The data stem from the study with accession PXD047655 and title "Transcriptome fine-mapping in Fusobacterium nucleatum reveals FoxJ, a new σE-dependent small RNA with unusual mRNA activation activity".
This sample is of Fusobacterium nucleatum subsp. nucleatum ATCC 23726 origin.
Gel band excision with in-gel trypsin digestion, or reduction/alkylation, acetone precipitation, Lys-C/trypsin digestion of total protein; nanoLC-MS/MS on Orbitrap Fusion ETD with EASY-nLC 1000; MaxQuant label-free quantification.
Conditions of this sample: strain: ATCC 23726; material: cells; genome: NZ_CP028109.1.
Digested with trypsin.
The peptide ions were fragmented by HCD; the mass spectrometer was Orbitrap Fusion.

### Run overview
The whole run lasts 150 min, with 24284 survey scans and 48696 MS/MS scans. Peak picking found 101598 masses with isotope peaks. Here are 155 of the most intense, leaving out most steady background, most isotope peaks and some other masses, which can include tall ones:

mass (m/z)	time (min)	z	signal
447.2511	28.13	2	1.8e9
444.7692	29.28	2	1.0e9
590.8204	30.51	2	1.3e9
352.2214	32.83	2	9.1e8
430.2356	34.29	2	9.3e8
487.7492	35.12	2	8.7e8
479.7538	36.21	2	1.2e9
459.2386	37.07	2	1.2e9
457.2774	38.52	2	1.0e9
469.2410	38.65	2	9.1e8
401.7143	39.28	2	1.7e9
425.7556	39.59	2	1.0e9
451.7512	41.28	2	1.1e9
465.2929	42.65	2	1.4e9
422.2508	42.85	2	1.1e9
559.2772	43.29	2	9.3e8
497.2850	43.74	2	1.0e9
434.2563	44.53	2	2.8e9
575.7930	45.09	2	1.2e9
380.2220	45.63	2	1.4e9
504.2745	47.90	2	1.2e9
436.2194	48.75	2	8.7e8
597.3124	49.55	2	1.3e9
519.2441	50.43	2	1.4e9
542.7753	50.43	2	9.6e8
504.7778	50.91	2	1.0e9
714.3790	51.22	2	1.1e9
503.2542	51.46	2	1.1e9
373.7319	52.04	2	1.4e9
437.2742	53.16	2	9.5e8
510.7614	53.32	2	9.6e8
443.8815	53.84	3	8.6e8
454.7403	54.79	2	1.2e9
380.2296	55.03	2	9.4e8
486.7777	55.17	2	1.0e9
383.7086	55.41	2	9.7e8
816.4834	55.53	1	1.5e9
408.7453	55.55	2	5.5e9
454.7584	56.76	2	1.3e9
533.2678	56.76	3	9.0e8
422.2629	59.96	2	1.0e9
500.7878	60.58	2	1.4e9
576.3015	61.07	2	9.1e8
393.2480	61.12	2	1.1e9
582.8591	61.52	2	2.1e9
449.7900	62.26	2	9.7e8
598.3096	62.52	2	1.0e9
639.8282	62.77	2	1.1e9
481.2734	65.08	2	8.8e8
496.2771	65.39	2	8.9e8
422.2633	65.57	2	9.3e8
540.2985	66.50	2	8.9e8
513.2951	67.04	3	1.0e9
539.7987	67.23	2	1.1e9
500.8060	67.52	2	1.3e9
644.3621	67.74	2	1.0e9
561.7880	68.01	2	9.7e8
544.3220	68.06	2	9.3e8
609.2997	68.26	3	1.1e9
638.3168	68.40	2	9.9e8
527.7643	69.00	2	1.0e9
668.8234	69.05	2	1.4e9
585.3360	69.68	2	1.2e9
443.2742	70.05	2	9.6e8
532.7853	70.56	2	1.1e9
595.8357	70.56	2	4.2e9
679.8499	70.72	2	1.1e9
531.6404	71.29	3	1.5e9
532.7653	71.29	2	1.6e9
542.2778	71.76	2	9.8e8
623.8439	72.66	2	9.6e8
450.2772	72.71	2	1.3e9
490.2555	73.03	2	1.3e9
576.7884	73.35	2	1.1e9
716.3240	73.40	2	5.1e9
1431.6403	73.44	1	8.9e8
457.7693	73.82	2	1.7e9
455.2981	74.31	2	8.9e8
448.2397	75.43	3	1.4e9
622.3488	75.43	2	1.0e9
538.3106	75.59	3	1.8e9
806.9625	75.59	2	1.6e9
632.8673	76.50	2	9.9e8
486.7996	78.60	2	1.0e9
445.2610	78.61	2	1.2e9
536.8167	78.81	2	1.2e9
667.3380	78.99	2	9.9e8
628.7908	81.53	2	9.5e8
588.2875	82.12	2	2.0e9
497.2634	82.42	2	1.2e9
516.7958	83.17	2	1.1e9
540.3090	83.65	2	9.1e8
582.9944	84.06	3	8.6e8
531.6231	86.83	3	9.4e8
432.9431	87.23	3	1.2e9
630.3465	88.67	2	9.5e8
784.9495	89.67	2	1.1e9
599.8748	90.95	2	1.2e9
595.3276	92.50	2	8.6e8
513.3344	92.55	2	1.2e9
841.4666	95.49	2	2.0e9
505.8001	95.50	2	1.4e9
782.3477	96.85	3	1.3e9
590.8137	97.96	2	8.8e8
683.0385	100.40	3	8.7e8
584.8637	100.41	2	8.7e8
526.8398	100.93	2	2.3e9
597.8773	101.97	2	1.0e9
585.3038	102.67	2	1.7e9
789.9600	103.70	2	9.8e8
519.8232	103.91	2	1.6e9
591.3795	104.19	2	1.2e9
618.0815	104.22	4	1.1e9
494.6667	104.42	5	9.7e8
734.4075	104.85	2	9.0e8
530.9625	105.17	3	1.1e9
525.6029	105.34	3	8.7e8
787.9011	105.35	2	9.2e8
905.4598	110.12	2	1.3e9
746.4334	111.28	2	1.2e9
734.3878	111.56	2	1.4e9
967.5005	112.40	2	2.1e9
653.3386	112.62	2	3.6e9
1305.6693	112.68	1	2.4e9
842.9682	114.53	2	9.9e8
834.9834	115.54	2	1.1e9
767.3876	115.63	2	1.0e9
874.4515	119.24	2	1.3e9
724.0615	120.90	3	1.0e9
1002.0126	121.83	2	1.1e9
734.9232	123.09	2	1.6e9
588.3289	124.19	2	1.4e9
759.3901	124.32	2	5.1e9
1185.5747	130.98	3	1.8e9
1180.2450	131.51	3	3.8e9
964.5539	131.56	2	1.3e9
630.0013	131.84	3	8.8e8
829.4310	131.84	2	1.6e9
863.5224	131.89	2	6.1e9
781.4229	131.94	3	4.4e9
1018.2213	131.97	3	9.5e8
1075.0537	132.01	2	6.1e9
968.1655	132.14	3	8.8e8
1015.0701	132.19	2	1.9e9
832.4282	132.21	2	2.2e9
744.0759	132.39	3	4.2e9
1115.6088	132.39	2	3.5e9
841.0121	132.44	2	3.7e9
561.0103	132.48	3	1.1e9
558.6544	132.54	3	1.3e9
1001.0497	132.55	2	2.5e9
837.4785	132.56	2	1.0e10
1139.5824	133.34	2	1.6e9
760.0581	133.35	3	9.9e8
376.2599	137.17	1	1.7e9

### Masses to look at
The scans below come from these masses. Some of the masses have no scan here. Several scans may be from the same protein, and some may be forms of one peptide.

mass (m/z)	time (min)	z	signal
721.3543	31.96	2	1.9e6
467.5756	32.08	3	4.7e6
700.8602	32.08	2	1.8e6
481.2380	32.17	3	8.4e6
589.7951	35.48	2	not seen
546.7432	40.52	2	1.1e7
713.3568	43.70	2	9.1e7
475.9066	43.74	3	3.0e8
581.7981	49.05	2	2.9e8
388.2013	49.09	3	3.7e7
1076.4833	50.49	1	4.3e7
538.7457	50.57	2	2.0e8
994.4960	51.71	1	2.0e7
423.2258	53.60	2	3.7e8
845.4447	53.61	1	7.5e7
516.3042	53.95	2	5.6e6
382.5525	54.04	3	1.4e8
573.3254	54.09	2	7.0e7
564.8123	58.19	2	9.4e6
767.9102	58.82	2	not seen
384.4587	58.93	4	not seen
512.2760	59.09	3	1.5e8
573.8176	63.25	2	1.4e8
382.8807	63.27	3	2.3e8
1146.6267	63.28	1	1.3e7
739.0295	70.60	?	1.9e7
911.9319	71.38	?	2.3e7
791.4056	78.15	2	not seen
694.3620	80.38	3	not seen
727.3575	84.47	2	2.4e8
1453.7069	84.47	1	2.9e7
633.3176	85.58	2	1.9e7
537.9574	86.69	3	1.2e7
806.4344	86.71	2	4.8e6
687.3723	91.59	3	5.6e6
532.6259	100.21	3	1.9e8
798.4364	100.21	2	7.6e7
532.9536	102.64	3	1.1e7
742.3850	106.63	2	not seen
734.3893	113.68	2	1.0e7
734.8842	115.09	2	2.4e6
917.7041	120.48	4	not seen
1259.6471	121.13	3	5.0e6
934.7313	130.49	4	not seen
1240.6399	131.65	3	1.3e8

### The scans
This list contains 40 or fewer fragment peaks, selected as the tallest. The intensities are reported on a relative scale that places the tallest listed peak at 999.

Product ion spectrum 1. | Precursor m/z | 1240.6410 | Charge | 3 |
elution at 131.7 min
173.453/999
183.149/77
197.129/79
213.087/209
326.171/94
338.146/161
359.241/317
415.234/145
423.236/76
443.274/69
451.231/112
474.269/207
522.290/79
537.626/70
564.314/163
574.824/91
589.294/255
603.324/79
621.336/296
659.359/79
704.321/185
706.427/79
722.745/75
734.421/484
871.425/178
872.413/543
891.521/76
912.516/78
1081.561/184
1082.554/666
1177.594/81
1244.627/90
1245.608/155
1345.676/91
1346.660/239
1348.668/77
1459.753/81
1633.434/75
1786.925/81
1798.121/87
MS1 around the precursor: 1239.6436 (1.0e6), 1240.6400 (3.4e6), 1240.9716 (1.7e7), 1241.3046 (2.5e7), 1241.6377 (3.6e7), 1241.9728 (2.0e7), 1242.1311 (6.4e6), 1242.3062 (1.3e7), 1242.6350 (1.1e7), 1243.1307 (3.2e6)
Peak identities:
y3+ +AIR 359.241
y4+ +D 474.269
y5+ +D 589.294
y8+ +PAN 871.425
y10+ +PI 1081.561
y11+ +Y 1244.627
y12+ +T 1345.676
b3+ +EAH 338.146
b4+ +L 451.231
b5+ +L 564.314
b6+ +G 621.336
b7+ +I 734.421
b11++ 574.824
y33-H2O++ 1786.925
b6-H2O+ 603.324
a4+ 423.236
a7+ 706.427
internal PDL 326.171
internal PVFA 415.234
internal PVFAMI 659.359
Rank 1: EAHLLGIPVFAMIDTNVDPDLITYPIPANDDAIR
Probability correct: 90%
Runners-up: none in contention
Source protein: Small ribosomal subunit protein uS2 (rpsB, Q8RIH7)

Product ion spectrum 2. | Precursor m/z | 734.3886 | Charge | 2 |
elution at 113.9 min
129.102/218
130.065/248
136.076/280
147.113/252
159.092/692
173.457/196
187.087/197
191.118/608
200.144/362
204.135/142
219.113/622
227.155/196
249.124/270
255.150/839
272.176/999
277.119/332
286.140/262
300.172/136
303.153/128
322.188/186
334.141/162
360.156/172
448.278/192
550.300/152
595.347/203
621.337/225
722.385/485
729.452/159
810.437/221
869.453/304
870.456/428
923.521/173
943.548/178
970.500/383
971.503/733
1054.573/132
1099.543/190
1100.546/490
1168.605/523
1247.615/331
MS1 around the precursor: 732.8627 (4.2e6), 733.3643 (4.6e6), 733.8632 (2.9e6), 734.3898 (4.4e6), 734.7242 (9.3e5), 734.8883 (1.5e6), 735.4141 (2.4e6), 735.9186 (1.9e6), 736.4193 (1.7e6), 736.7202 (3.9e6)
Peak identities:
y1+ +K 147.113
y4+ +STI 448.278
y5+ +F 595.347
y7+ +TN 810.437
y8+ +L 923.521
y11+ +GGM 1168.605
b2+ +WL 300.172
y1-H2O+ 129.102
a2+ 272.176
immonium W 159.092
Rank 1: WLGGMLTNFSTIK
Probability correct: 99%
Runners-up: none in contention
Source protein: Small ribosomal subunit protein uS2 (rpsB, Q8RIH7)
Looks chimeric with: FAFETFTAVERF, charge 2, m/z 732.86; its peaks: b2+ 219.113, y2+ 322.188, y4+ 550.300, y5+ 621.337, y6+ 722.385, y7+ 869.453, y8+ 970.500, y9+ 1099.543

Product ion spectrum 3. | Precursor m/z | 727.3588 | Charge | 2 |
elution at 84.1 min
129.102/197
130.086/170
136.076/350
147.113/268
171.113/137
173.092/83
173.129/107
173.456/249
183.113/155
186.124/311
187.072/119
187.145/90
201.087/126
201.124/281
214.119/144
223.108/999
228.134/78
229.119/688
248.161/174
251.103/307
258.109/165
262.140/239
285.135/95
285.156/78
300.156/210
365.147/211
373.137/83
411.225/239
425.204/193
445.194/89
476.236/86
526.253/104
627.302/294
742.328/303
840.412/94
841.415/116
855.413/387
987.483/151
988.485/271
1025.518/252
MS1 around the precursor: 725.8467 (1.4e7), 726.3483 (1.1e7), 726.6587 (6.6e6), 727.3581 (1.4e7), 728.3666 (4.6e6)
Peak identities:
y1+ +K 147.113
y2+ +T 248.161
y3+ +Y 411.225
y4+ +D 526.253
y5+ +T 627.302
y6+ +D 742.328
y7+ +L 855.413
y9+ +GI 1025.518
b2+ +LD 229.119
b3+ +A 300.156
y1-H2O+ 129.102
y1-NH3+ 130.086
y8-NH3++ 476.236
a2+ 201.124
internal GI 171.113
internal AE-CO 173.092
internal DA 187.072
internal AE 201.087
internal AEG 258.109
internal DAEG 373.137
internal LDTD 445.194
immonium Y 136.076
Rank 1: LDAEGILDTDYTK
Probability correct: 99%
Runners-up: none in contention
Source protein: Small ribosomal subunit protein uS2 (rpsB, Q8RIH7)
Looks chimeric with: SYNVFTNSLYDK, charge 2, m/z 725.85; its peaks: b2+ 251.103, y2+ 262.140, b3+ 365.147, y3+ 425.204, y7+ 840.412, y8+ 987.483

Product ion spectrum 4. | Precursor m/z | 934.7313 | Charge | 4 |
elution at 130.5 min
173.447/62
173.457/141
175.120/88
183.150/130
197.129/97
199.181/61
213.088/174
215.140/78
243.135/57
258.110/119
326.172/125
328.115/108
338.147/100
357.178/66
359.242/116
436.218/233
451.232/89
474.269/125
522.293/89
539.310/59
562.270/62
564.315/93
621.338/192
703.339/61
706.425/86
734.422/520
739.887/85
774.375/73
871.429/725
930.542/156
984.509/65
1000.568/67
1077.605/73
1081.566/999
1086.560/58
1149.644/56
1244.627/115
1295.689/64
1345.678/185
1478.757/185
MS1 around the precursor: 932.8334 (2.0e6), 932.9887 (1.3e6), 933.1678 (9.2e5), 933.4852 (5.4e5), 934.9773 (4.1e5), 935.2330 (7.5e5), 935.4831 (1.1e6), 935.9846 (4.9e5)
Against scan 1, this peptide measures about 15.99 Da heavier. Shared peaks include scan 1's b6+, b7+, y3+, y4+, y8+, y10+, y11+ and y12+.
Peak identities:
y1+ +R 175.120
y3+ +AI 359.242
y4+ +D 474.269
y6+ +ND 703.339
y7+ +A 774.375
y8+ +P 871.429
y8++ 436.218
y9+ +I 984.509
y10+ +P 1081.566
y11+ +Y 1244.627
y12+ +T 1345.678
b3+ +EAH 338.147
b4+ +L 451.232
b5+ +L 564.315
b6+ +G 621.338
b7+ +I 734.422
b9+ +PV 930.542
b10+ +F 1077.605
b10++ 539.310
b12+ +AM(ox) 1295.689
a7+ 706.425
internal PV 197.129
internal DP 213.088
internal IT 215.140
internal PDL 326.172
internal DPD 328.115
internal PVFAM(ox) 562.270
Rank 1: EAHLLGIPVFAM(ox)IDTNVDPDLITYPIPANDDAIR
Probability correct: 98%
Runners-up: none in contention
Source protein: Small ribosomal subunit protein uS2 (rpsB, Q8RIH7)

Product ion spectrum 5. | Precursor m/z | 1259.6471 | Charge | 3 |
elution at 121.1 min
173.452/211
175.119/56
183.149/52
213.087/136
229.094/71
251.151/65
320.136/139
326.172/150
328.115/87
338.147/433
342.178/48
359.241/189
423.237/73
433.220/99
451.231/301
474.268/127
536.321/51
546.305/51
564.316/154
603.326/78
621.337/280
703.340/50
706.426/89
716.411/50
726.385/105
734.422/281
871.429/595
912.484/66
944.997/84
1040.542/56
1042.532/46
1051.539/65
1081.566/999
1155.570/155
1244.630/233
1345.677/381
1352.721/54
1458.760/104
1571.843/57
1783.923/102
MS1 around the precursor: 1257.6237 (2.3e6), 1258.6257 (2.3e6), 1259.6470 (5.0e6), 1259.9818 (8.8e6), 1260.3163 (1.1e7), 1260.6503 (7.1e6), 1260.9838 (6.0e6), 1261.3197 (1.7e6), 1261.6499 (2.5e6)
Peak identities: nothing assigned
Rank 1: none found

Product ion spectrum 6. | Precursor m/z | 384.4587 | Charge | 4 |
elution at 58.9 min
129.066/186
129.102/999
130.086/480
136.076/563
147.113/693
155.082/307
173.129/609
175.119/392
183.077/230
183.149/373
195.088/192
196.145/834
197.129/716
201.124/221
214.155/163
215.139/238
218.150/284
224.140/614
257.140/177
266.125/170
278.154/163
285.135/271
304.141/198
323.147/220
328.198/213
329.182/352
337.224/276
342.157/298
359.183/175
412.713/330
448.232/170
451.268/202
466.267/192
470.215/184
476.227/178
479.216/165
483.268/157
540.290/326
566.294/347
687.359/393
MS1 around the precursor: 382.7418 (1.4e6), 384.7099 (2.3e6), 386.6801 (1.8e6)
Peak identities:
y1+ +K 147.113
y2+ +A 218.150
y4+ +HQ 483.268
y5+ +G 540.290
y6+ +F 687.359
y7++ +H 412.713
y1-H2O+ 129.102
y1-NH3+ 130.086
y2-NH3+ 201.124
y3-H2O+ 328.198
y3-NH3+ 329.182
b2-H2O+ 224.140
b3-H2O+ 337.224
b4-H2O+ 466.267
a2+ 214.155
internal GHQ 323.147
internal HFG 342.157
internal FGHQ 470.215
internal HFGH 479.216
Rank 1: QLLEAGVHFGHQAK
Probability correct: 90%
Runners-up: none in contention
Source protein: Small ribosomal subunit protein uS2 (rpsB, Q8RIH7)

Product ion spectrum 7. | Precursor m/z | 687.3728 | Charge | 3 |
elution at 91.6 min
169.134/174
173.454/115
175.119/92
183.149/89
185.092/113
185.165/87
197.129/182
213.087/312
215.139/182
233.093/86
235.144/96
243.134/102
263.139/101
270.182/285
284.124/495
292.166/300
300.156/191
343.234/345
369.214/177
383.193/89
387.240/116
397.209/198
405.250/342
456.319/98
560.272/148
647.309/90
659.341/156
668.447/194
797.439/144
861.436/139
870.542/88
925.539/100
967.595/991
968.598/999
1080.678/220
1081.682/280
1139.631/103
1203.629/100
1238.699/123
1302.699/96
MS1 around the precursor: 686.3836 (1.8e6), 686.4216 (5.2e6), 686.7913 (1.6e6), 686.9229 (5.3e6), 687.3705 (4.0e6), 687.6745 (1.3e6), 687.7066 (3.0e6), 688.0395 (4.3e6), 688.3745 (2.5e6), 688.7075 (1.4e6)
Peak identities:
y3+ +PVK 343.234
y4+ +L 456.319
y7+ +M(ox)EE 861.436
y10+ +DVK 1203.629
y11+ +V 1302.699
b2+ +VP 197.129
b4+ +DA 383.193
b6+ +IY 659.341
y7-CH4SO+ 797.439
y8-CH4SO+ 925.539
y10-CH4SO+ 1139.631
y11-CH4SO+ 1238.699
a2+ 169.134
Rank 1: VPDAIYVVDVKM(ox)EELPVK
Probability correct: 90%
Runners-up: none in contention
Source protein: Small ribosomal subunit protein uS2 (rpsB, Q8RIH7)

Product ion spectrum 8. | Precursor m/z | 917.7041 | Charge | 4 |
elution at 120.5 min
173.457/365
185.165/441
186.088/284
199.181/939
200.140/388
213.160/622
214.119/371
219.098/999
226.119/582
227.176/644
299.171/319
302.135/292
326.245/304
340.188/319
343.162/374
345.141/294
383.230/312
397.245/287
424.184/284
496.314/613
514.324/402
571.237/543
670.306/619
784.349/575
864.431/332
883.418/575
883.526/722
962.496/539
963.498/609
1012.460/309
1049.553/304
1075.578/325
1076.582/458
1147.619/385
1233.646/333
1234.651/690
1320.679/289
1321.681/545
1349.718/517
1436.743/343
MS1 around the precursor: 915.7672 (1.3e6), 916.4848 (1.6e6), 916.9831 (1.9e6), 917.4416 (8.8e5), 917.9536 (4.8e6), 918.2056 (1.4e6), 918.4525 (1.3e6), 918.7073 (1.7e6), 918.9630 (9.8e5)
Peak identities:
y2+ +AE 219.098
b2+ +LI 227.176
b5+ +TSV 514.324
b9+ 883.526
y4-H2O+ 345.141
b4-H2O+ 397.245
b5-H2O+ 496.314
a2+ 199.181
internal IAN 299.171
internal ENV 343.162
internal PQSEE 571.237
internal PQSEEV 670.306
Rank 1: LITSVIANAIVEGNQGIENVEPQSEEVNVEEGSAE
Probability correct: 60%
Runners-up: none in contention
Source protein: Small ribosomal subunit protein uS2 (rpsB, Q8RIH7), if the peptide is right

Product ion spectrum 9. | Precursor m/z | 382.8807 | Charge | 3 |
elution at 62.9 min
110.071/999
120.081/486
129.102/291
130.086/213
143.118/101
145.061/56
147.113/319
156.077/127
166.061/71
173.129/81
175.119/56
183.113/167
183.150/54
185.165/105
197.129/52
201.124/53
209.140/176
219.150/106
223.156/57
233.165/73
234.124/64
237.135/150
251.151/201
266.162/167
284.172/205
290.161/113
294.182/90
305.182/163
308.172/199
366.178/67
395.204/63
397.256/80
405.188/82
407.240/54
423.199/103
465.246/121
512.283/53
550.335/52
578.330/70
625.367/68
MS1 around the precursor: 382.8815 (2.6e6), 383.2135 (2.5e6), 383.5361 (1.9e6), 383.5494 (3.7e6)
Peak identities:
y1+ +K 147.113
y2+ +H 284.172
y3+ +L 397.256
y4+ +D 512.283
y5+ +I 625.367
b4+ 423.199
y1-H2O+ 129.102
y1-NH3+ 130.086
y2-H2O+ 266.162
b4-H2O+ 405.188
a2+ 145.061
a4+ 395.204
internal GIH 308.172
internal DLH 366.178
internal GIHV 407.240
internal HVID 465.246
immonium H 110.071
Rank 1: N(deam)GIHVIDLHK
Probability correct: 95%
Runners-up: none in contention
Source protein: Small ribosomal subunit protein uS2 (rpsB, Q8RIH7)

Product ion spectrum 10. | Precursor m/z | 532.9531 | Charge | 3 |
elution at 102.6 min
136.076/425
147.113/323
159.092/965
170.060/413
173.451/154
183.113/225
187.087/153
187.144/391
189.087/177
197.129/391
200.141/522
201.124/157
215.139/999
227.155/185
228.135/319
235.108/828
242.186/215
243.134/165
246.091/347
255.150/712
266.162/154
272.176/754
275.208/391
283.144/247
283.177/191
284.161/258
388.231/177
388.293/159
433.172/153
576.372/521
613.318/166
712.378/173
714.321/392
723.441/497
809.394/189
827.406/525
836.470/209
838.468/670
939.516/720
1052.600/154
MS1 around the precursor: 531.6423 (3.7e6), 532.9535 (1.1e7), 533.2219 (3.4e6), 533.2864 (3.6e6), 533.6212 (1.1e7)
Compared with scan 2, this peptide measures about 129.07 Da heavier. The peaks in common include that scan's y1+. Shifted by that mass: that scan's y7+ to 939.516 (y8+ here), y8+ to 1052.600 (y9+ here).
Peak identities:
y1+ +K 147.113
y2+ +K 275.208
y3+ +I 388.293
y5+ +ST 576.372
y6+ +F 723.441
y7+ +N(deam) 838.468
y8+ +T 939.516
y9+ +L 1052.600
a2+ 272.176
internal LGG 228.135
internal GGM 246.091
immonium W 159.092
Rank 1: WLGGMLTN(deam)FSTIKK
Probability correct: 99%
Runners-up: none in contention
Source protein: Small ribosomal subunit protein uS2 (rpsB, Q8RIH7)

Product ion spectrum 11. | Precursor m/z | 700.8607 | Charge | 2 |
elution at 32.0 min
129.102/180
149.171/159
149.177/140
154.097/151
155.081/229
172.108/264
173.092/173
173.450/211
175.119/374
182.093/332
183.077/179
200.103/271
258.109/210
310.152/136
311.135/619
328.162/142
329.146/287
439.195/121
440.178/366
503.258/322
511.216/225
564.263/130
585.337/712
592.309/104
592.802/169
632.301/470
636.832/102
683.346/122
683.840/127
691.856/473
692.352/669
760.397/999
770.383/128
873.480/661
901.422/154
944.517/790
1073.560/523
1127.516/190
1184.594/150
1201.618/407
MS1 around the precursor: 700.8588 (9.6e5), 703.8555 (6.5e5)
Peak identities:
y1+ +R 175.119
y4+ +QAE 503.258
y5+ +E 632.301
y6+ +K 760.397
y7+ +I 873.480
y8+ +A 944.517
y9+ +E 1073.560
y10+ +Q 1201.618
y11++ +A 636.832
b2+ +QA 200.103
b3+ +Q 328.162
y10-NH3+ 1184.594
y10-H2O++ 592.309
y10-NH3++ 592.802
b2-H2O+ 182.093
b2-NH3+ 183.077
b3-H2O+ 310.152
b3-NH3+ 311.135
b4-H2O+ 439.195
b4-NH3+ 440.178
b5-NH3+ 511.216
a2+ 172.108
precursor-H2O++ 691.856
precursor-NH3++ 692.352
internal QE 258.109
internal AQE 329.146
Rank 1: QAQEAIKEQAER
Probability correct: 99%
Runners-up: none in contention
Source protein: Small ribosomal subunit protein uS2 (rpsB, Q8RIH7)

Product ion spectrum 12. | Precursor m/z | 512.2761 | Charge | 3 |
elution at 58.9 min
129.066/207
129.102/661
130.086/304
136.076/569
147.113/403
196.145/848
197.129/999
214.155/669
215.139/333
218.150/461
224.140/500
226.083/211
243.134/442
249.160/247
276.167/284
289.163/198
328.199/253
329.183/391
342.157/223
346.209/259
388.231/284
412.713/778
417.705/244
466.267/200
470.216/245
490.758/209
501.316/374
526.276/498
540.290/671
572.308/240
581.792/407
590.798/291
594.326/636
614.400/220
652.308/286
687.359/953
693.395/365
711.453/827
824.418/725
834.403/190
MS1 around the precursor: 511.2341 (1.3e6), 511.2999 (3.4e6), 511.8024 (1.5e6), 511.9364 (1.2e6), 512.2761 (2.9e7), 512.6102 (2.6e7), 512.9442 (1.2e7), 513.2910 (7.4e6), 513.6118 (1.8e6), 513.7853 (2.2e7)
Same neutral mass as scan 6, in a different charge state and at about the same time. The peaks in common include that scan's y1+, y2+, y5+, y6+ and y7++.
Peak identities:
y1+ +K 147.113
y2+ +A 218.150
y3+ +Q 346.209
y5+ +GH 540.290
y6+ +F 687.359
y7+ +H 824.418
y7++ 412.713
y9++ +GV 490.758
y10++ +A 526.276
y11++ +E 590.798
y1-H2O+ 129.102
y1-NH3+ 130.086
y3-H2O+ 328.199
y3-NH3+ 329.183
y11-H2O++ 581.792
b2-H2O+ 224.140
b4-H2O+ 466.267
b6-H2O+ 594.326
b7-H2O+ 693.395
a2+ 214.155
internal AG 129.066
internal LE-CO 215.139
internal LE 243.134
internal HFG 342.157
internal FGHQ 470.216
Rank 1: QLLEAGVHFGHQAK
Probability correct: 99%
Runners-up: none in contention
Source protein: Small ribosomal subunit protein uS2 (rpsB, Q8RIH7)

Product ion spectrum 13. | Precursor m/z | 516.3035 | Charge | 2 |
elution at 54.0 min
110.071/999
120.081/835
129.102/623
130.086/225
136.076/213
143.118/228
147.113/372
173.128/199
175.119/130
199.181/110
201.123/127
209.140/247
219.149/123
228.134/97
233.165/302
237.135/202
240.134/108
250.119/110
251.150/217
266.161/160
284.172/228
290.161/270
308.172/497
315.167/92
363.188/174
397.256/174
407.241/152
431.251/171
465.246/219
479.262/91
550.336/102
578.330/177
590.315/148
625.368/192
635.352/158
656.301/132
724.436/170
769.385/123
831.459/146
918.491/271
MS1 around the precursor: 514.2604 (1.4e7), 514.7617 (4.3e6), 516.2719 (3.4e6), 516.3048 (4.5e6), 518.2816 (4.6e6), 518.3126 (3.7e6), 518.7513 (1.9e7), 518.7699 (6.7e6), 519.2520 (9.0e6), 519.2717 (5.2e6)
Relative to scan 9, the neutral mass is about 115.03 Da lighter. The peaks in common include scan 9's y1+, y2+, y3+ and y5+. Shifted by that mass: scan 9's b4+ to 308.172 (b3+ here).
Peak identities:
y1+ +K 147.113
y2+ +H 284.172
y3+ +L 397.256
y5+ +ID 625.368
y6+ +V 724.436
y7++ +H 431.251
b3+ +GIH 308.172
b4+ +V 407.241
b6+ +ID 635.352
y1-H2O+ 129.102
y1-NH3+ 130.086
y2-H2O+ 266.161
b3-H2O+ 290.161
a2+ 143.118
internal HV-CO 209.140
internal HV 237.135
internal IH 251.150
internal HVID 465.246
internal IDLH 479.262
immonium H 110.071
Rank 1: GIHVIDLHK
Probability correct: 99%
Runners-up: none in contention
Source protein: Small ribosomal subunit protein uS2 (rpsB, Q8RIH7)

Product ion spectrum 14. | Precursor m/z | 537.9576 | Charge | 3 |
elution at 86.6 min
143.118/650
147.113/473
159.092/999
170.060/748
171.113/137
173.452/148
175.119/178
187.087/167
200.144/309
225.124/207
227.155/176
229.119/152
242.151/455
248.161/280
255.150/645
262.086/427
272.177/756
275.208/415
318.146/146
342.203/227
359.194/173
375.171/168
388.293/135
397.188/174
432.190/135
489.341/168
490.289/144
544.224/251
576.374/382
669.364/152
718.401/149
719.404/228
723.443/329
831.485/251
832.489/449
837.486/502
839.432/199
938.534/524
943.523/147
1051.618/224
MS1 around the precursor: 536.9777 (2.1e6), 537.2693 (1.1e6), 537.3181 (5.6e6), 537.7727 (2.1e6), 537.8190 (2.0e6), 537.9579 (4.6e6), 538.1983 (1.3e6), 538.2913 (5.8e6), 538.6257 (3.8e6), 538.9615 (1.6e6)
Relative to scan 10, the neutral mass is about 15.01 Da heavier. Recurring here: scan 10's y1+, y2+, y3+, y5+ and y6+.
Peak identities:
y1+ +K 147.113
y2+ +K 275.208
y3+ +I 388.293
y4+ +T 489.341
y5+ +S 576.374
y6+ +F 723.443
y7+ +N 837.486
y8+ +T 938.534
y9+ +L 1051.618
a2+ 272.177
internal GGM(ox) 262.086
internal LGGM(ox) 375.171
immonium W 159.092
Rank 1: WLGGM(ox)LTNFSTIKK
Probability correct: 99%
Runners-up: none in contention
Source protein: Small ribosomal subunit protein uS2 (rpsB, Q8RIH7)

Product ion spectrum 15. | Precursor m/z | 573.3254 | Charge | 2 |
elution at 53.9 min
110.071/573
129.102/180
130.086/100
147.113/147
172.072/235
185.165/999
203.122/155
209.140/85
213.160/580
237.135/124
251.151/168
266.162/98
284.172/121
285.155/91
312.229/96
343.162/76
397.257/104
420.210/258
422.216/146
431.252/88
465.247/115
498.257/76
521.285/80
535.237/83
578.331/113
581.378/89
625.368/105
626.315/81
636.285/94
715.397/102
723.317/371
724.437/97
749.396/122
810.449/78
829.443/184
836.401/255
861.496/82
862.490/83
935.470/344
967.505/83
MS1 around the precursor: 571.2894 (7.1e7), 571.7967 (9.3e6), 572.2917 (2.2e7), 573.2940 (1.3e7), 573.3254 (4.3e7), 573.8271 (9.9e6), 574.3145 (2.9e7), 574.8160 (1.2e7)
Against scan 9, the neutral mass is about 0.98 Da lighter. Recurring here: scan 9's y1+, y2+, y3+ and y5+. Shifted by that mass: that scan's b4+ to 422.216.
Peak identities:
y1+ +K 147.113
y2+ +H 284.172
y3+ +L 397.257
y5+ +ID 625.368
y6+ +V 724.437
y7+ +H 861.496
y7++ 431.252
b2+ +NG 172.072
b3+ +I 285.155
b4+ +H 422.216
b5+ +V 521.285
b7+ +ID 749.396
y1-H2O+ 129.102
y1-NH3+ 130.086
y2-H2O+ 266.162
internal HVID 465.247
immonium H 110.071
Rank 1: NGIHVIDLHK
Probability correct: 99%
Runners-up: none in contention
Source protein: Small ribosomal subunit protein uS2 (rpsB, Q8RIH7)
Looks chimeric with: IVVLSTDSGEK, charge 2, m/z 574.31; its peaks: b2+ 213.160, b3+ 312.229, y4+ 420.210, y5+ 535.237, y6+ 636.285, y7+ 723.317, y8+ 836.401, y9+ 935.470

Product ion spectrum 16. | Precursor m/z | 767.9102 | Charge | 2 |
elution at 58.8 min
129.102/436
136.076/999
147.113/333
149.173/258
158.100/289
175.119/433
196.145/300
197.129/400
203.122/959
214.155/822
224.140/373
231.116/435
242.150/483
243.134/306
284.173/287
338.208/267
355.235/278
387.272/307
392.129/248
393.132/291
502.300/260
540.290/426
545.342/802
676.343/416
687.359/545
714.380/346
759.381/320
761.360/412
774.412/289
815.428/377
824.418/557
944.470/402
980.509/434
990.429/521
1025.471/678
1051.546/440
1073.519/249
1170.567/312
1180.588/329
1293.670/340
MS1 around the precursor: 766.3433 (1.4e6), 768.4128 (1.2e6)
The same neutral mass as scan 6, in a different charge state and at about the same time. Recurring here: scan 6's y1+, y5+ and y6+.
Peak identities:
y1+ +K 147.113
y5+ 540.290
y6+ +F 687.359
y7+ +H 824.418
y9+ +GV 980.509
y10+ +A 1051.546
y11+ +E 1180.588
y12+ +L 1293.670
b2+ +QL 242.150
b3+ +L 355.235
y1-H2O+ 129.102
b2-H2O+ 224.140
b3-NH3+ 338.208
a2+ 214.155
Rank 1: QLLEAGVHFGHQAK
Probability correct: 99%
Runners-up: none in contention
Source protein: Small ribosomal subunit protein uS2 (rpsB, Q8RIH7)

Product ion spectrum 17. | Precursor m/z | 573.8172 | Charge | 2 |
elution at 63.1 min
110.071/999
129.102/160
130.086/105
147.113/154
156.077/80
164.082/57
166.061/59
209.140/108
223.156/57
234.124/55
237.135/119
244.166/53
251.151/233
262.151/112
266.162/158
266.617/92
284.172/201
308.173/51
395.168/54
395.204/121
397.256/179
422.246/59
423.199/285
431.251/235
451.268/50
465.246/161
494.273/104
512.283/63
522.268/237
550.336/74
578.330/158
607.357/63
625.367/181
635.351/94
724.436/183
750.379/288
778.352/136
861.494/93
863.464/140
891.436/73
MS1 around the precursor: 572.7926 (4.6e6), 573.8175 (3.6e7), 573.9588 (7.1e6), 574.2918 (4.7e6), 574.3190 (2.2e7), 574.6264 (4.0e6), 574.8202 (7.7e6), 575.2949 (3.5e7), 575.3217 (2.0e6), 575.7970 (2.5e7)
The same neutral mass as scan 9, at another charge and at about the same time. Shared peaks include scan 9's b4+, y1+, y2+, y3+, y4+ and y5+.
Peak identities:
y1+ +K 147.113
y2+ +H 284.172
y3+ +L 397.256
y4+ +D 512.283
y5+ +I 625.367
y6+ +V 724.436
y7+ +H 861.494
y7++ 431.251
b4+ 423.199
b5+ +V 522.268
b6+ +I 635.351
b7+ +D 750.379
b8+ +L 863.464
y1-H2O+ 129.102
y1-NH3+ 130.086
y2-H2O+ 266.162
y4-H2O+ 494.273
y5-H2O+ 607.357
y7-H2O++ 422.246
a4+ 395.204
internal HV-CO 209.140
internal IH-CO 223.156
internal HV 237.135
internal IH 251.151
internal GIH 308.173
internal HVID 465.246
immonium H 110.071
Rank 1: N(deam)GIHVIDLHK
Probability correct: 98%
Runners-up: none in contention
Source protein: Small ribosomal subunit protein uS2 (rpsB, Q8RIH7)

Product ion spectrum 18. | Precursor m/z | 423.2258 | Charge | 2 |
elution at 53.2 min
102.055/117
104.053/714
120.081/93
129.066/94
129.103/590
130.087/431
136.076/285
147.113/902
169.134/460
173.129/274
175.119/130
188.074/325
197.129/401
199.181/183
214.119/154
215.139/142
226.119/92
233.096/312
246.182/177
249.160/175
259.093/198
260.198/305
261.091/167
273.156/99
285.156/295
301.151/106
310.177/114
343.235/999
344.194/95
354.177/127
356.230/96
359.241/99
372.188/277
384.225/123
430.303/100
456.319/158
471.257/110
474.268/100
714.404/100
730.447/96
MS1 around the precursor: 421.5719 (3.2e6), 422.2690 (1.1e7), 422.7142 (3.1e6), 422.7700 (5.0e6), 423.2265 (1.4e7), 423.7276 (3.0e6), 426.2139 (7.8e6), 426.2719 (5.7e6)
Peak identities:
y1+ +K 147.113
y2+ +V 246.182
y3+ +P 343.235
y4+ +L 456.319
y6+ +EE 714.404
b2+ +ME 261.091
y1-H2O+ 129.103
y1-NH3+ 130.087
a2+ 233.096
internal PV-CO 169.134
internal PV 197.129
internal EE 259.093
immonium E 102.055
immonium M 104.053
Rank 1: MEELPVK
Probability correct: 99%
Runners-up: none in contention
Source protein: Small ribosomal subunit protein uS2 (rpsB, Q8RIH7)

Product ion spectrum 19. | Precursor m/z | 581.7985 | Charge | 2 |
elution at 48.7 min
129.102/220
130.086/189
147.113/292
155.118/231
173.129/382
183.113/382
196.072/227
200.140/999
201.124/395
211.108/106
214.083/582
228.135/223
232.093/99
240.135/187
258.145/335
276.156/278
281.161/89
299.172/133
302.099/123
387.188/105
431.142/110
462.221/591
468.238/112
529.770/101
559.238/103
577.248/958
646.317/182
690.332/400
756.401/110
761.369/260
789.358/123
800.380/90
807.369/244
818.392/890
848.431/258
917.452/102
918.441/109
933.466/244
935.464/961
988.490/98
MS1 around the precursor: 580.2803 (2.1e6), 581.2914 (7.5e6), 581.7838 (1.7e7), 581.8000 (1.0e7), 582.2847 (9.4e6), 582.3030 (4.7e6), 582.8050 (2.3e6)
Peak identities:
y1+ +K 147.113
y2+ +E 276.156
y7+ 848.431
y8+ +S 935.464
y8++ 468.238
b2+ +NL 228.135
b7+ 756.401
y1-H2O+ 129.102
y1-NH3+ 130.086
y2-H2O+ 258.145
y8-H2O+ 917.452
y8-NH3+ 918.441
b2-NH3+ 211.108
a2+ 200.140
Rank 1: NLSGIRDMEK
Probability correct: 99%
Runners-up: none in contention
Source protein: Small ribosomal subunit protein uS2 (rpsB, Q8RIH7)

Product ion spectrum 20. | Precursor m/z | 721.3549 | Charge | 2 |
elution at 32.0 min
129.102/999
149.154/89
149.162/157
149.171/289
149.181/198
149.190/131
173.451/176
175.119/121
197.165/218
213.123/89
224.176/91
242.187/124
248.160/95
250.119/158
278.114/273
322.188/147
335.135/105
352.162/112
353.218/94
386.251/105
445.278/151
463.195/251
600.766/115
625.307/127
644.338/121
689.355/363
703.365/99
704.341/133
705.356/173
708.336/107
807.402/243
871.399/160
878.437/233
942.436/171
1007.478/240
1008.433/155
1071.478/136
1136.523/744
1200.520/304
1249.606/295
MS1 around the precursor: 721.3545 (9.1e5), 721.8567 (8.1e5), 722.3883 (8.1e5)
Peak identities:
y5+ 708.336
y6+ +Y 871.399
y7+ +A 942.436
y8+ +E 1071.478
y9+ +E 1200.520
y9++ 600.766
b2+ +KI 242.187
y1-H2O+ 129.102
y3-CH4SO+ 386.251
y5-CH4SO+ 644.338
y6-CH4SO+ 807.402
y7-CH4SO+ 878.437
y8-CH4SO+ 1007.478
y9-CH4SO+ 1136.523
y10-CH4SO+ 1249.606
b2-H2O+ 224.176
b3-H2O+ 353.218
precursor-CH4SO++ 689.355
Rank 1: KIEEAYEEM(ox)RK
Probability correct: 99%
Runners-up: none in contention
Source protein: Small ribosomal subunit protein uS2 (rpsB, Q8RIH7)

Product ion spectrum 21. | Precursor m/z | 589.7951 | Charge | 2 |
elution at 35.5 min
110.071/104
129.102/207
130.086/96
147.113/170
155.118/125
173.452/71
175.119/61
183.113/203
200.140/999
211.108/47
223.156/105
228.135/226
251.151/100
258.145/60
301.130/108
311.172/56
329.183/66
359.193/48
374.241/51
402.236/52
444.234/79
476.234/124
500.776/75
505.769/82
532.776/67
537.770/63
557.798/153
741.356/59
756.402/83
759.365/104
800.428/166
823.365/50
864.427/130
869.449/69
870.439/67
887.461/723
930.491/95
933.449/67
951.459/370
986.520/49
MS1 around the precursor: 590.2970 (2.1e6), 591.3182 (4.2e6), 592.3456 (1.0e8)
Compared with scan 19, this peptide measures about 15.99 Da heavier. The peaks in common include scan 19's b2+, b7+ and y1+. Moved by the same mass, divided by the ion's charge: scan 19's y7+ to 864.427, y8+ to 951.459, y8++ to 476.234.
Peak identities:
y1+ +K 147.113
y7+ 864.427
y8+ +S 951.459
y8++ 476.234
y9++ +L 532.776
b2+ +NL 228.135
b7+ 756.402
y1-H2O+ 129.102
y1-NH3+ 130.086
y2-H2O+ 258.145
y3-CH4SO+ 359.193
y7-CH4SO+ 800.428
y8-CH4SO+ 887.461
y8-H2O+ 933.449
y8-CH4SO++ 444.234
y9-CH4SO++ 500.776
b2-NH3+ 211.108
a2+ 200.140
precursor-CH4SO++ 557.798
Rank 1: NLSGIRDM(ox)EK
Probability correct: 99%
Runners-up: none in contention
Source protein: Small ribosomal subunit protein uS2 (rpsB, Q8RIH7)

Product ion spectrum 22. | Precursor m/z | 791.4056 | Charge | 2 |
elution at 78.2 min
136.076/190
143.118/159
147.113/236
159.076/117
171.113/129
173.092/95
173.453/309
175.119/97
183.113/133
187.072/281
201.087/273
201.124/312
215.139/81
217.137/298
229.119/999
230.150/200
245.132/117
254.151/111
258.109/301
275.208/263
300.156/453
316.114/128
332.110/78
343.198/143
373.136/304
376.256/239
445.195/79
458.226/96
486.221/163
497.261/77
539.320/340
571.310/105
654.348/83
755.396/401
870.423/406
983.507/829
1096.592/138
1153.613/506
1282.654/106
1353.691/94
Compared with scan 3, the neutral mass is about 128.09 Da heavier. The peaks in common include scan 3's b2+, b3+ and y1+. Moved by the same mass: that scan's y2+ to 376.256 (y3+ here), y3+ to 539.320 (y4+ here), y4+ to 654.348 (y5+ here), y5+ to 755.396 (y6+ here), y6+ to 870.423 (y7+ here).
Peak identities:
y1+ +K 147.113
y2+ +K 275.208
y3+ +T 376.256
y4+ +Y 539.320
y5+ +D 654.348
y6+ +T 755.396
y7+ +D 870.423
y8+ +L 983.507
y9+ +I 1096.592
y10+ +G 1153.613
y11+ +E 1282.654
y12+ +A 1353.691
b2+ +LD 229.119
b3+ +A 300.156
b5+ +EG 486.221
a2+ 201.124
a5+ 458.226
internal GI-CO 143.118
internal DA-CO 159.076
internal GI 171.113
internal AE-CO 173.092
internal DA 187.072
internal AE 201.087
internal TK 230.150
internal AEG 258.109
internal DAE 316.114
internal DTD 332.110
internal DAEG 373.136
internal LDTD 445.195
immonium Y 136.076
Rank 1: LDAEGILDTDYTKK
Probability correct: 99%
Runners-up: none in contention
Source protein: Small ribosomal subunit protein uS2 (rpsB, Q8RIH7)

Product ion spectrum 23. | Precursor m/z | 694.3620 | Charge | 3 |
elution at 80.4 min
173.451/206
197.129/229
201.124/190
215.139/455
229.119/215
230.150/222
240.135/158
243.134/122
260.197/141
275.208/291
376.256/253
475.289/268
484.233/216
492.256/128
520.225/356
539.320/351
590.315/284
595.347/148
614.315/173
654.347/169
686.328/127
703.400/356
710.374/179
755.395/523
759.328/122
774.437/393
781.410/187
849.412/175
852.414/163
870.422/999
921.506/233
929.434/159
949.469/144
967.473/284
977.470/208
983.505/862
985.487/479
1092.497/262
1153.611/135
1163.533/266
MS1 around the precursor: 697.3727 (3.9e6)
Compared with scan 22, this peptide measures about 499.27 Da heavier. Shared peaks include that scan's y2+, y3+, y4+, y5+, y6+, y7+, y8+ and y10+. Shifted by that mass: that scan's b5+ to 985.487 (b9+ here).
Peak identities:
y2+ +KK 275.208
y3+ +T 376.256
y4+ +Y 539.320
y5+ +D 654.347
y6+ +T 755.395
y7+ +D 870.422
y8+ +L 983.505
y8++ 492.256
y10+ +GI 1153.611
b2+ +EL 243.134
b9+ 985.487
y7-H2O+ 852.414
b5-H2O+ 595.347
b6-H2O+ 710.374
b7-H2O+ 781.410
b9-H2O+ 967.473
a2+ 215.139
internal LD-CO 201.124
internal LD 229.119
internal TK 230.150
Rank 1: ELEKLDAEGILDTDYTKK
Probability correct: 99%
Runners-up: none in contention
Source protein: Small ribosomal subunit protein uS2 (rpsB, Q8RIH7)
Looks chimeric with: YGITREEQDAFALDSQLK, charge 3, m/z 695.35; its peaks: y2+ 260.197, y4+ 475.289, y5+ 590.315, y6+ 703.400, y7+ 774.437, b7+ 849.412, y8+ 921.506, b8+ 977.470, b9+ 1092.497, b10+ 1163.533

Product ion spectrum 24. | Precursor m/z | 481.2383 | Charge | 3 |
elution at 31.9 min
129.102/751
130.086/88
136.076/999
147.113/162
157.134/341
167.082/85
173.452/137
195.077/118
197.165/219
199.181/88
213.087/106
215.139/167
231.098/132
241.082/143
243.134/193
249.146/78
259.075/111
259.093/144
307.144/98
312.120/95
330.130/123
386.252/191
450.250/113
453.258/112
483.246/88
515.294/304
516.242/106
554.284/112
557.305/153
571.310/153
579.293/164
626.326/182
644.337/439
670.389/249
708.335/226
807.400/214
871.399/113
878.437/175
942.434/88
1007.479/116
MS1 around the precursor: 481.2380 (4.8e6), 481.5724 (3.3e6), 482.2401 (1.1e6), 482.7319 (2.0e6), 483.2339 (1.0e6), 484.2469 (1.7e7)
The same neutral mass as scan 20, in a different charge state and at about the same time. Recurring here: scan 20's y5+, y6+ and y7+.
Peak identities:
y1+ +K 147.113
y3+ +M(ox)R 450.250
y4+ +E 579.293
y5+ +E 708.335
y6+ +Y 871.399
y7+ +A 942.434
b5+ 571.310
y1-H2O+ 129.102
y1-NH3+ 130.086
y3-CH4SO+ 386.252
y4-CH4SO+ 515.294
y5-CH4SO+ 644.337
y6-CH4SO+ 807.400
y7-CH4SO+ 878.437
y8-CH4SO+ 1007.479
b4-NH3+ 483.246
b5-NH3+ 554.284
internal EEA-H2O 312.120
internal EEA 330.130
immonium Y 136.076
Rank 1: KIEEAYEEM(ox)RK
Probability correct: 99%
Runners-up: none in contention
Source protein: Small ribosomal subunit protein uS2 (rpsB, Q8RIH7)

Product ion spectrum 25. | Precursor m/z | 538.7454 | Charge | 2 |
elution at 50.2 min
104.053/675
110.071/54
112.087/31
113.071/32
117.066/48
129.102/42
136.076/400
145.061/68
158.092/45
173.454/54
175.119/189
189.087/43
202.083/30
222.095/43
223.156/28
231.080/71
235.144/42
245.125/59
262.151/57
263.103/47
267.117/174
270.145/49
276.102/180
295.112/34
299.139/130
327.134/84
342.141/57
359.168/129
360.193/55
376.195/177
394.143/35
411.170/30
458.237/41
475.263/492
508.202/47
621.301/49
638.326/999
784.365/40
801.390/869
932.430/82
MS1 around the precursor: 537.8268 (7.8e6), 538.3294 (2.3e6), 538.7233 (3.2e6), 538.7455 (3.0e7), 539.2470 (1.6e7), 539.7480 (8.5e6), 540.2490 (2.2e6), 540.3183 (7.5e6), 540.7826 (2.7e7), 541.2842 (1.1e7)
Peak identities:
y1+ +R 175.119
y2+ +S 262.151
y3+ +N 376.195
y4+ +V 475.263
y5+ +Y 638.326
y6+ +Y 801.390
y7+ +M 932.430
b2+ +SG 145.061
b3+ +M 276.102
y1-NH3+ 158.092
y2-NH3+ 245.125
y3-NH3+ 359.168
y4-NH3+ 458.237
y5-NH3+ 621.301
y6-NH3+ 784.365
a2+ 117.066
internal NS 202.083
internal MY-CO 267.117
internal MY 295.112
internal YY-CO 299.139
internal YY 327.134
immonium M 104.053
immonium R-NH3 112.087
immonium Y 136.076
Rank 1: SGMYYVNSR
Probability correct: 99%
Runners-up: none in contention
Source protein: Small ribosomal subunit protein uS2 (rpsB, Q8RIH7)

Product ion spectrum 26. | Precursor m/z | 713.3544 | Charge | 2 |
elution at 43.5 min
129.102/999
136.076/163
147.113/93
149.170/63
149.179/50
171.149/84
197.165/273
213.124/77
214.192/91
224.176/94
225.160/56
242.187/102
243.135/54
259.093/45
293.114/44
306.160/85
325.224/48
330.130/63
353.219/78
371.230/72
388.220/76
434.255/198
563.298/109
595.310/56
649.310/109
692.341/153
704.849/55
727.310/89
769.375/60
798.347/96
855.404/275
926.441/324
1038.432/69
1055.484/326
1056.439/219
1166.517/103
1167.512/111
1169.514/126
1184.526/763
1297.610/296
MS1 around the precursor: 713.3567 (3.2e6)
Against scan 24, the neutral mass is about 16.00 Da lighter. The peaks in common include that scan's y1+. Shifted by that mass: that scan's y3+ to 434.255, y4+ to 563.298, y5+ to 692.341, y6+ to 855.404, y7+ to 926.441.
Peak identities:
y1+ +K 147.113
y3+ +MR 434.255
y4+ +E 563.298
y5+ +E 692.341
y6+ +Y 855.404
y7+ +A 926.441
y8+ +E 1055.484
y9+ +E 1184.526
y10+ +I 1297.610
y10++ 649.310
b2+ +KI 242.187
b3+ +E 371.230
y1-H2O+ 129.102
y9-H2O+ 1166.517
b2-H2O+ 224.176
b2-NH3+ 225.160
b3-H2O+ 353.219
a2+ 214.192
precursor-NH3++ 704.849
internal IE 243.135
internal EE 259.093
internal YE 293.114
internal EEA 330.130
immonium Y 136.076
y9-H2O+ isotope 1167.512
Rank 1: KIEEAYEEMRK
Probability correct: 99%
Runners-up: none in contention
Source protein: Small ribosomal subunit protein uS2 (rpsB, Q8RIH7)

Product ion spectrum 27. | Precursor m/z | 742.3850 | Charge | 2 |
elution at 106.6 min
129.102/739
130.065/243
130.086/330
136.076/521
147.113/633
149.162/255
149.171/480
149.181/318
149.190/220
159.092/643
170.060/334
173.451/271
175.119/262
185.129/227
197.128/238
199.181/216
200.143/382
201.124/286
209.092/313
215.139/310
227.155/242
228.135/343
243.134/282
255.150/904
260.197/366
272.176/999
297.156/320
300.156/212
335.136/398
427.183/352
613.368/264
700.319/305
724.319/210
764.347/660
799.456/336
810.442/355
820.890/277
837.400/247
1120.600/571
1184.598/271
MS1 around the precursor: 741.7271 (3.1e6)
Relative to scan 2, this peptide measures about 15.99 Da heavier. Shared peaks include scan 2's y1+ and y7+. Moved by the same mass: scan 2's y11+ to 1184.598.
Peak identities:
y1+ +K 147.113
y2+ +I 260.197
y7+ 810.442
y11+ 1184.598
y1-H2O+ 129.102
y1-NH3+ 130.086
y11-CH4SO+ 1120.600
a2+ 272.176
internal LGG 228.135
immonium W 159.092
Rank 1: WLGGM(ox)LTNFSTIK
Probability correct: 90%
Runners-up: none in contention
Source protein: Small ribosomal subunit protein uS2 (rpsB, Q8RIH7)

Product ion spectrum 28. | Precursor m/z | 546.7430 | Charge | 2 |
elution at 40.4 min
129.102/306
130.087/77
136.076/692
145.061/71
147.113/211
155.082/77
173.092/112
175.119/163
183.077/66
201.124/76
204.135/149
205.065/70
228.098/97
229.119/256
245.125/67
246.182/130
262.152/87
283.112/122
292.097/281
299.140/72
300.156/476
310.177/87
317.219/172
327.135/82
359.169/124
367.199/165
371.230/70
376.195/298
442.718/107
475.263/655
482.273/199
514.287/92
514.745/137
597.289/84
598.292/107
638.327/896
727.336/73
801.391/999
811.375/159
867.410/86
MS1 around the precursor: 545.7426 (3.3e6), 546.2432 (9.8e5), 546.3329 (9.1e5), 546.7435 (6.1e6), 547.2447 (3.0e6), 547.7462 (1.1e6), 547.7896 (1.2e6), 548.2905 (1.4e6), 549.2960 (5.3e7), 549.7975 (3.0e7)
Compared with scan 25, the neutral mass is about 16.00 Da heavier. Recurring here: scan 25's b2+, y1+, y2+, y3+, y4+, y5+ and y6+. Shifted by that mass: scan 25's b3+ to 292.097.
Peak identities:
y1+ +R 175.119
y2+ +S 262.152
y3+ +N 376.195
y4+ +V 475.263
y5+ +Y 638.327
y6+ +Y 801.391
b2+ +SG 145.061
b3+ +M(ox) 292.097
y2-NH3+ 245.125
y3-NH3+ 359.169
b3-CH4SO+ 228.098
precursor-CH4SO++ 514.745
internal GM(ox) 205.065
internal YY-CO 299.140
internal YY 327.135
immonium Y 136.076
Rank 1: SGM(ox)YYVNSR
Probability correct: 99%
Runners-up: none in contention
Source protein: Small ribosomal subunit protein uS2 (rpsB, Q8RIH7)

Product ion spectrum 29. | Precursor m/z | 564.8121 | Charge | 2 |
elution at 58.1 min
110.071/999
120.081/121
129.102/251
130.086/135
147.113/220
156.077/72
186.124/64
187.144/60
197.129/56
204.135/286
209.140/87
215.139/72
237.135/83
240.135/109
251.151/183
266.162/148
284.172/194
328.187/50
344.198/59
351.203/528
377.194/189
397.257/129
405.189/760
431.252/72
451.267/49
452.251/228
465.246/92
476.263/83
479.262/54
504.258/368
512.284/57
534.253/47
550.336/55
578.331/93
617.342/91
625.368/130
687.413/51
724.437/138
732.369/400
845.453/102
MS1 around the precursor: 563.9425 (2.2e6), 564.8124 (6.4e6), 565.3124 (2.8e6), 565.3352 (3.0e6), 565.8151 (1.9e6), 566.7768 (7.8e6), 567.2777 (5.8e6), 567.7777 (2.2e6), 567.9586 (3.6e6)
Against scan 15, this peptide measures about 17.03 Da lighter. The peaks in common include that scan's y1+, y2+, y3+, y5+, y6+ and y7++. Moved by the same mass: that scan's b4+ to 405.189, b5+ to 504.258, b7+ to 732.369.
Peak identities:
y1+ +K 147.113
y2+ +H 284.172
y3+ +L 397.257
y4+ +D 512.284
y5+ +I 625.368
y6+ +V 724.437
y7++ +H 431.252
b4+ 405.189
b5+ +V 504.258
b6+ +I 617.342
b7+ +D 732.369
b8+ +L 845.453
y1-H2O+ 129.102
y1-NH3+ 130.086
y2-H2O+ 266.162
a3+ 240.135
a4+ 377.194
a5+ 476.263
internal HV-CO 209.140
internal HV 237.135
internal IH 251.151
internal VID 328.187
internal HVID 465.246
internal IDLH 479.262
immonium H 110.071
Rank 1: N(-nh3)GIHVIDLHK
Probability correct: 70%
Runners-up: none in contention
Source protein: Small ribosomal subunit protein uS2 (rpsB, Q8RIH7), if the peptide is right

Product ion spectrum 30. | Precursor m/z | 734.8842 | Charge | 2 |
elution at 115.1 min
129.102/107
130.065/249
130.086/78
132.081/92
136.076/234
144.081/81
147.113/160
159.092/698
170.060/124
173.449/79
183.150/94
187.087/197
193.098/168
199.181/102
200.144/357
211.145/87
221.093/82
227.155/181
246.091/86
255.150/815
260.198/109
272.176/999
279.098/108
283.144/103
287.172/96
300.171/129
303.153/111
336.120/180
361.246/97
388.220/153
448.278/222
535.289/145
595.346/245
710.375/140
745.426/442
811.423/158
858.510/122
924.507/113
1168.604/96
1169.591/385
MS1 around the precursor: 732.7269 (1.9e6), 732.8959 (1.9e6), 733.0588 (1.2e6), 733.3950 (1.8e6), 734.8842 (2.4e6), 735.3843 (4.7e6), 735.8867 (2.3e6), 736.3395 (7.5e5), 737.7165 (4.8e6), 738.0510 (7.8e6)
Compared with scan 2, the neutral mass is about 0.99 Da heavier. The peaks in common include scan 2's b2+, y1+, y4+ and y5+. Shifted by that mass: that scan's y7+ to 811.423, y8+ to 924.507, y11+ to 1169.591.
Peak identities:
y1+ +K 147.113
y2+ +I 260.198
y3+ +T 361.246
y4+ +S 448.278
y5+ +F 595.346
y6+ +N(deam) 710.375
y7+ +T 811.423
y8+ +L 924.507
y11+ +GGM 1169.591
b2+ +WL 300.171
y1-H2O+ 129.102
y1-NH3+ 130.086
a2+ 272.176
internal GGM 246.091
immonium W 159.092
Rank 1: WLGGMLTN(deam)FSTIK
Probability correct: 90%
Runners-up: none in contention
Source protein: Small ribosomal subunit protein uS2 (rpsB, Q8RIH7)

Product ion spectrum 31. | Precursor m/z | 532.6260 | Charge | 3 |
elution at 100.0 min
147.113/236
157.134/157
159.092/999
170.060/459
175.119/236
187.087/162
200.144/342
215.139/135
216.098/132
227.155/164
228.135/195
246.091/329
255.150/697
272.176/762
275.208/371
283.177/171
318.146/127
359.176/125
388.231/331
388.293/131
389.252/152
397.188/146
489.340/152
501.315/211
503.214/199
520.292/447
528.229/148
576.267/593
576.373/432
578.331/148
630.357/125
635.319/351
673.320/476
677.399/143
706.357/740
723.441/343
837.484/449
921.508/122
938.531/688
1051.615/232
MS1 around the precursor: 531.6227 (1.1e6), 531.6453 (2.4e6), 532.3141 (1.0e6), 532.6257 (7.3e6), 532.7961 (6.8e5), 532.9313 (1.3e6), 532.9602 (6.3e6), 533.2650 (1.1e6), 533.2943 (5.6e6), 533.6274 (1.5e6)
Compared with scan 10, this peptide measures about 0.98 Da lighter. Shared peaks include scan 10's y1+, y2+, y3+, y5+ and y6+. Shifted by that mass: scan 10's y7+ to 837.484, y8+ to 938.531, y9+ to 1051.615.
Peak identities:
y1+ +K 147.113
y2+ +K 275.208
y3+ +I 388.293
y4+ +T 489.340
y5+ +S 576.373
y6+ +F 723.441
y7+ +N 837.484
y8+ +T 938.531
y9+ +L 1051.615
y8-NH3+ 921.508
a2+ 272.176
internal LGG 228.135
internal GGM 246.091
internal LGGM 359.176
immonium W 159.092
Rank 1: WLGGMLTNFSTIKK
Probability correct: 99%
Runners-up: none in contention
Source protein: Small ribosomal subunit protein uS2 (rpsB, Q8RIH7)

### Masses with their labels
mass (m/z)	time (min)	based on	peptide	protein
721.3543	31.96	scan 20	KIEEAYEEM(ox)RK	rpsB
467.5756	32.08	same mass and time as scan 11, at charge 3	QAQEAIKEQAER	rpsB
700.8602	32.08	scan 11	QAQEAIKEQAER	rpsB
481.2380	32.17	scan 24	KIEEAYEEM(ox)RK	rpsB
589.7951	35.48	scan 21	NLSGIRDM(ox)EK	rpsB
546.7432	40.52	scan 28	SGM(ox)YYVNSR	rpsB
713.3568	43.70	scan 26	KIEEAYEEMRK	rpsB
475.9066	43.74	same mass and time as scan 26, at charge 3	KIEEAYEEMRK	rpsB
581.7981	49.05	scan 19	NLSGIRDMEK	rpsB
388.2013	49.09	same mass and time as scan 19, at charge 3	NLSGIRDMEK	rpsB
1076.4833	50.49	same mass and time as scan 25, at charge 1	SGMYYVNSR	rpsB
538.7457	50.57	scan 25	SGMYYVNSR	rpsB
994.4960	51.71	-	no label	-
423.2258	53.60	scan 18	MEELPVK	rpsB
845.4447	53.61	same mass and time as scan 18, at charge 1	MEELPVK	rpsB
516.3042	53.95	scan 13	GIHVIDLHK	rpsB
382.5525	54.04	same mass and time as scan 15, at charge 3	NGIHVIDLHK	rpsB
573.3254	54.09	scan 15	NGIHVIDLHK	rpsB
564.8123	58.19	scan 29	N(-nh3)GIHVIDLHK (uncertain)	rpsB, if the peptide is right
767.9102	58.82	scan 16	QLLEAGVHFGHQAK	rpsB
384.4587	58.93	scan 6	QLLEAGVHFGHQAK	rpsB
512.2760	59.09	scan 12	QLLEAGVHFGHQAK	rpsB
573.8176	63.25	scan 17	N(deam)GIHVIDLHK	rpsB
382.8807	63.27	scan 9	N(deam)GIHVIDLHK	rpsB
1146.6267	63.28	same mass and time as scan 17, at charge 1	N(deam)GIHVIDLHK	rpsB
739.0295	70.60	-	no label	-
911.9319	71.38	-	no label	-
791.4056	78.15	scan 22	LDAEGILDTDYTKK	rpsB
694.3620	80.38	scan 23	ELEKLDAEGILDTDYTKK	rpsB
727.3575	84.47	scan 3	LDAEGILDTDYTK	rpsB
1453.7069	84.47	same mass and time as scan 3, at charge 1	LDAEGILDTDYTK	rpsB
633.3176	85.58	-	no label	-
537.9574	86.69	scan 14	WLGGM(ox)LTNFSTIKK	rpsB
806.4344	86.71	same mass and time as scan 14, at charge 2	WLGGM(ox)LTNFSTIKK	rpsB
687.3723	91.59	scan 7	VPDAIYVVDVKM(ox)EELPVK	rpsB
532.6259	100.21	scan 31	WLGGMLTNFSTIKK	rpsB
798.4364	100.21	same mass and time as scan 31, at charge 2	WLGGMLTNFSTIKK	rpsB
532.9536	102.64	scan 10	WLGGMLTN(deam)FSTIKK	rpsB
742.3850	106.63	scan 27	WLGGM(ox)LTNFSTIK	rpsB
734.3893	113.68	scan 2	WLGGMLTNFSTIK	rpsB
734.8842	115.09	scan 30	WLGGMLTN(deam)FSTIK	rpsB
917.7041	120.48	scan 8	LITSVIANAIVEGNQGIENVEPQSEEVNVEEGSAE (uncertain)	rpsB, if the peptide is right
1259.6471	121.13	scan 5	no label	-
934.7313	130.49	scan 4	EAHLLGIPVFAM(ox)IDTNVDPDLITYPIPANDDAIR	rpsB
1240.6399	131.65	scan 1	EAHLLGIPVFAMIDTNVDPDLITYPIPANDDAIR	rpsB

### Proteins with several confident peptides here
- Scans 1, 2, 3, 4, 6, 7, 9, 10, 11, 12, 13, 14, 15, 16, 17, 18, 19, 20, 21, 22, 23, 24, 25, 26, 27, 28, 30 and 31: 15 peptides of Small ribosomal subunit protein uS2 (rpsB, Q8RIH7). These scans cover residues 8-21, 36-45, 49-59, 75-109, 116-133 and 148-209 of its 247 residues. Scans 8 and 29 may belong here too.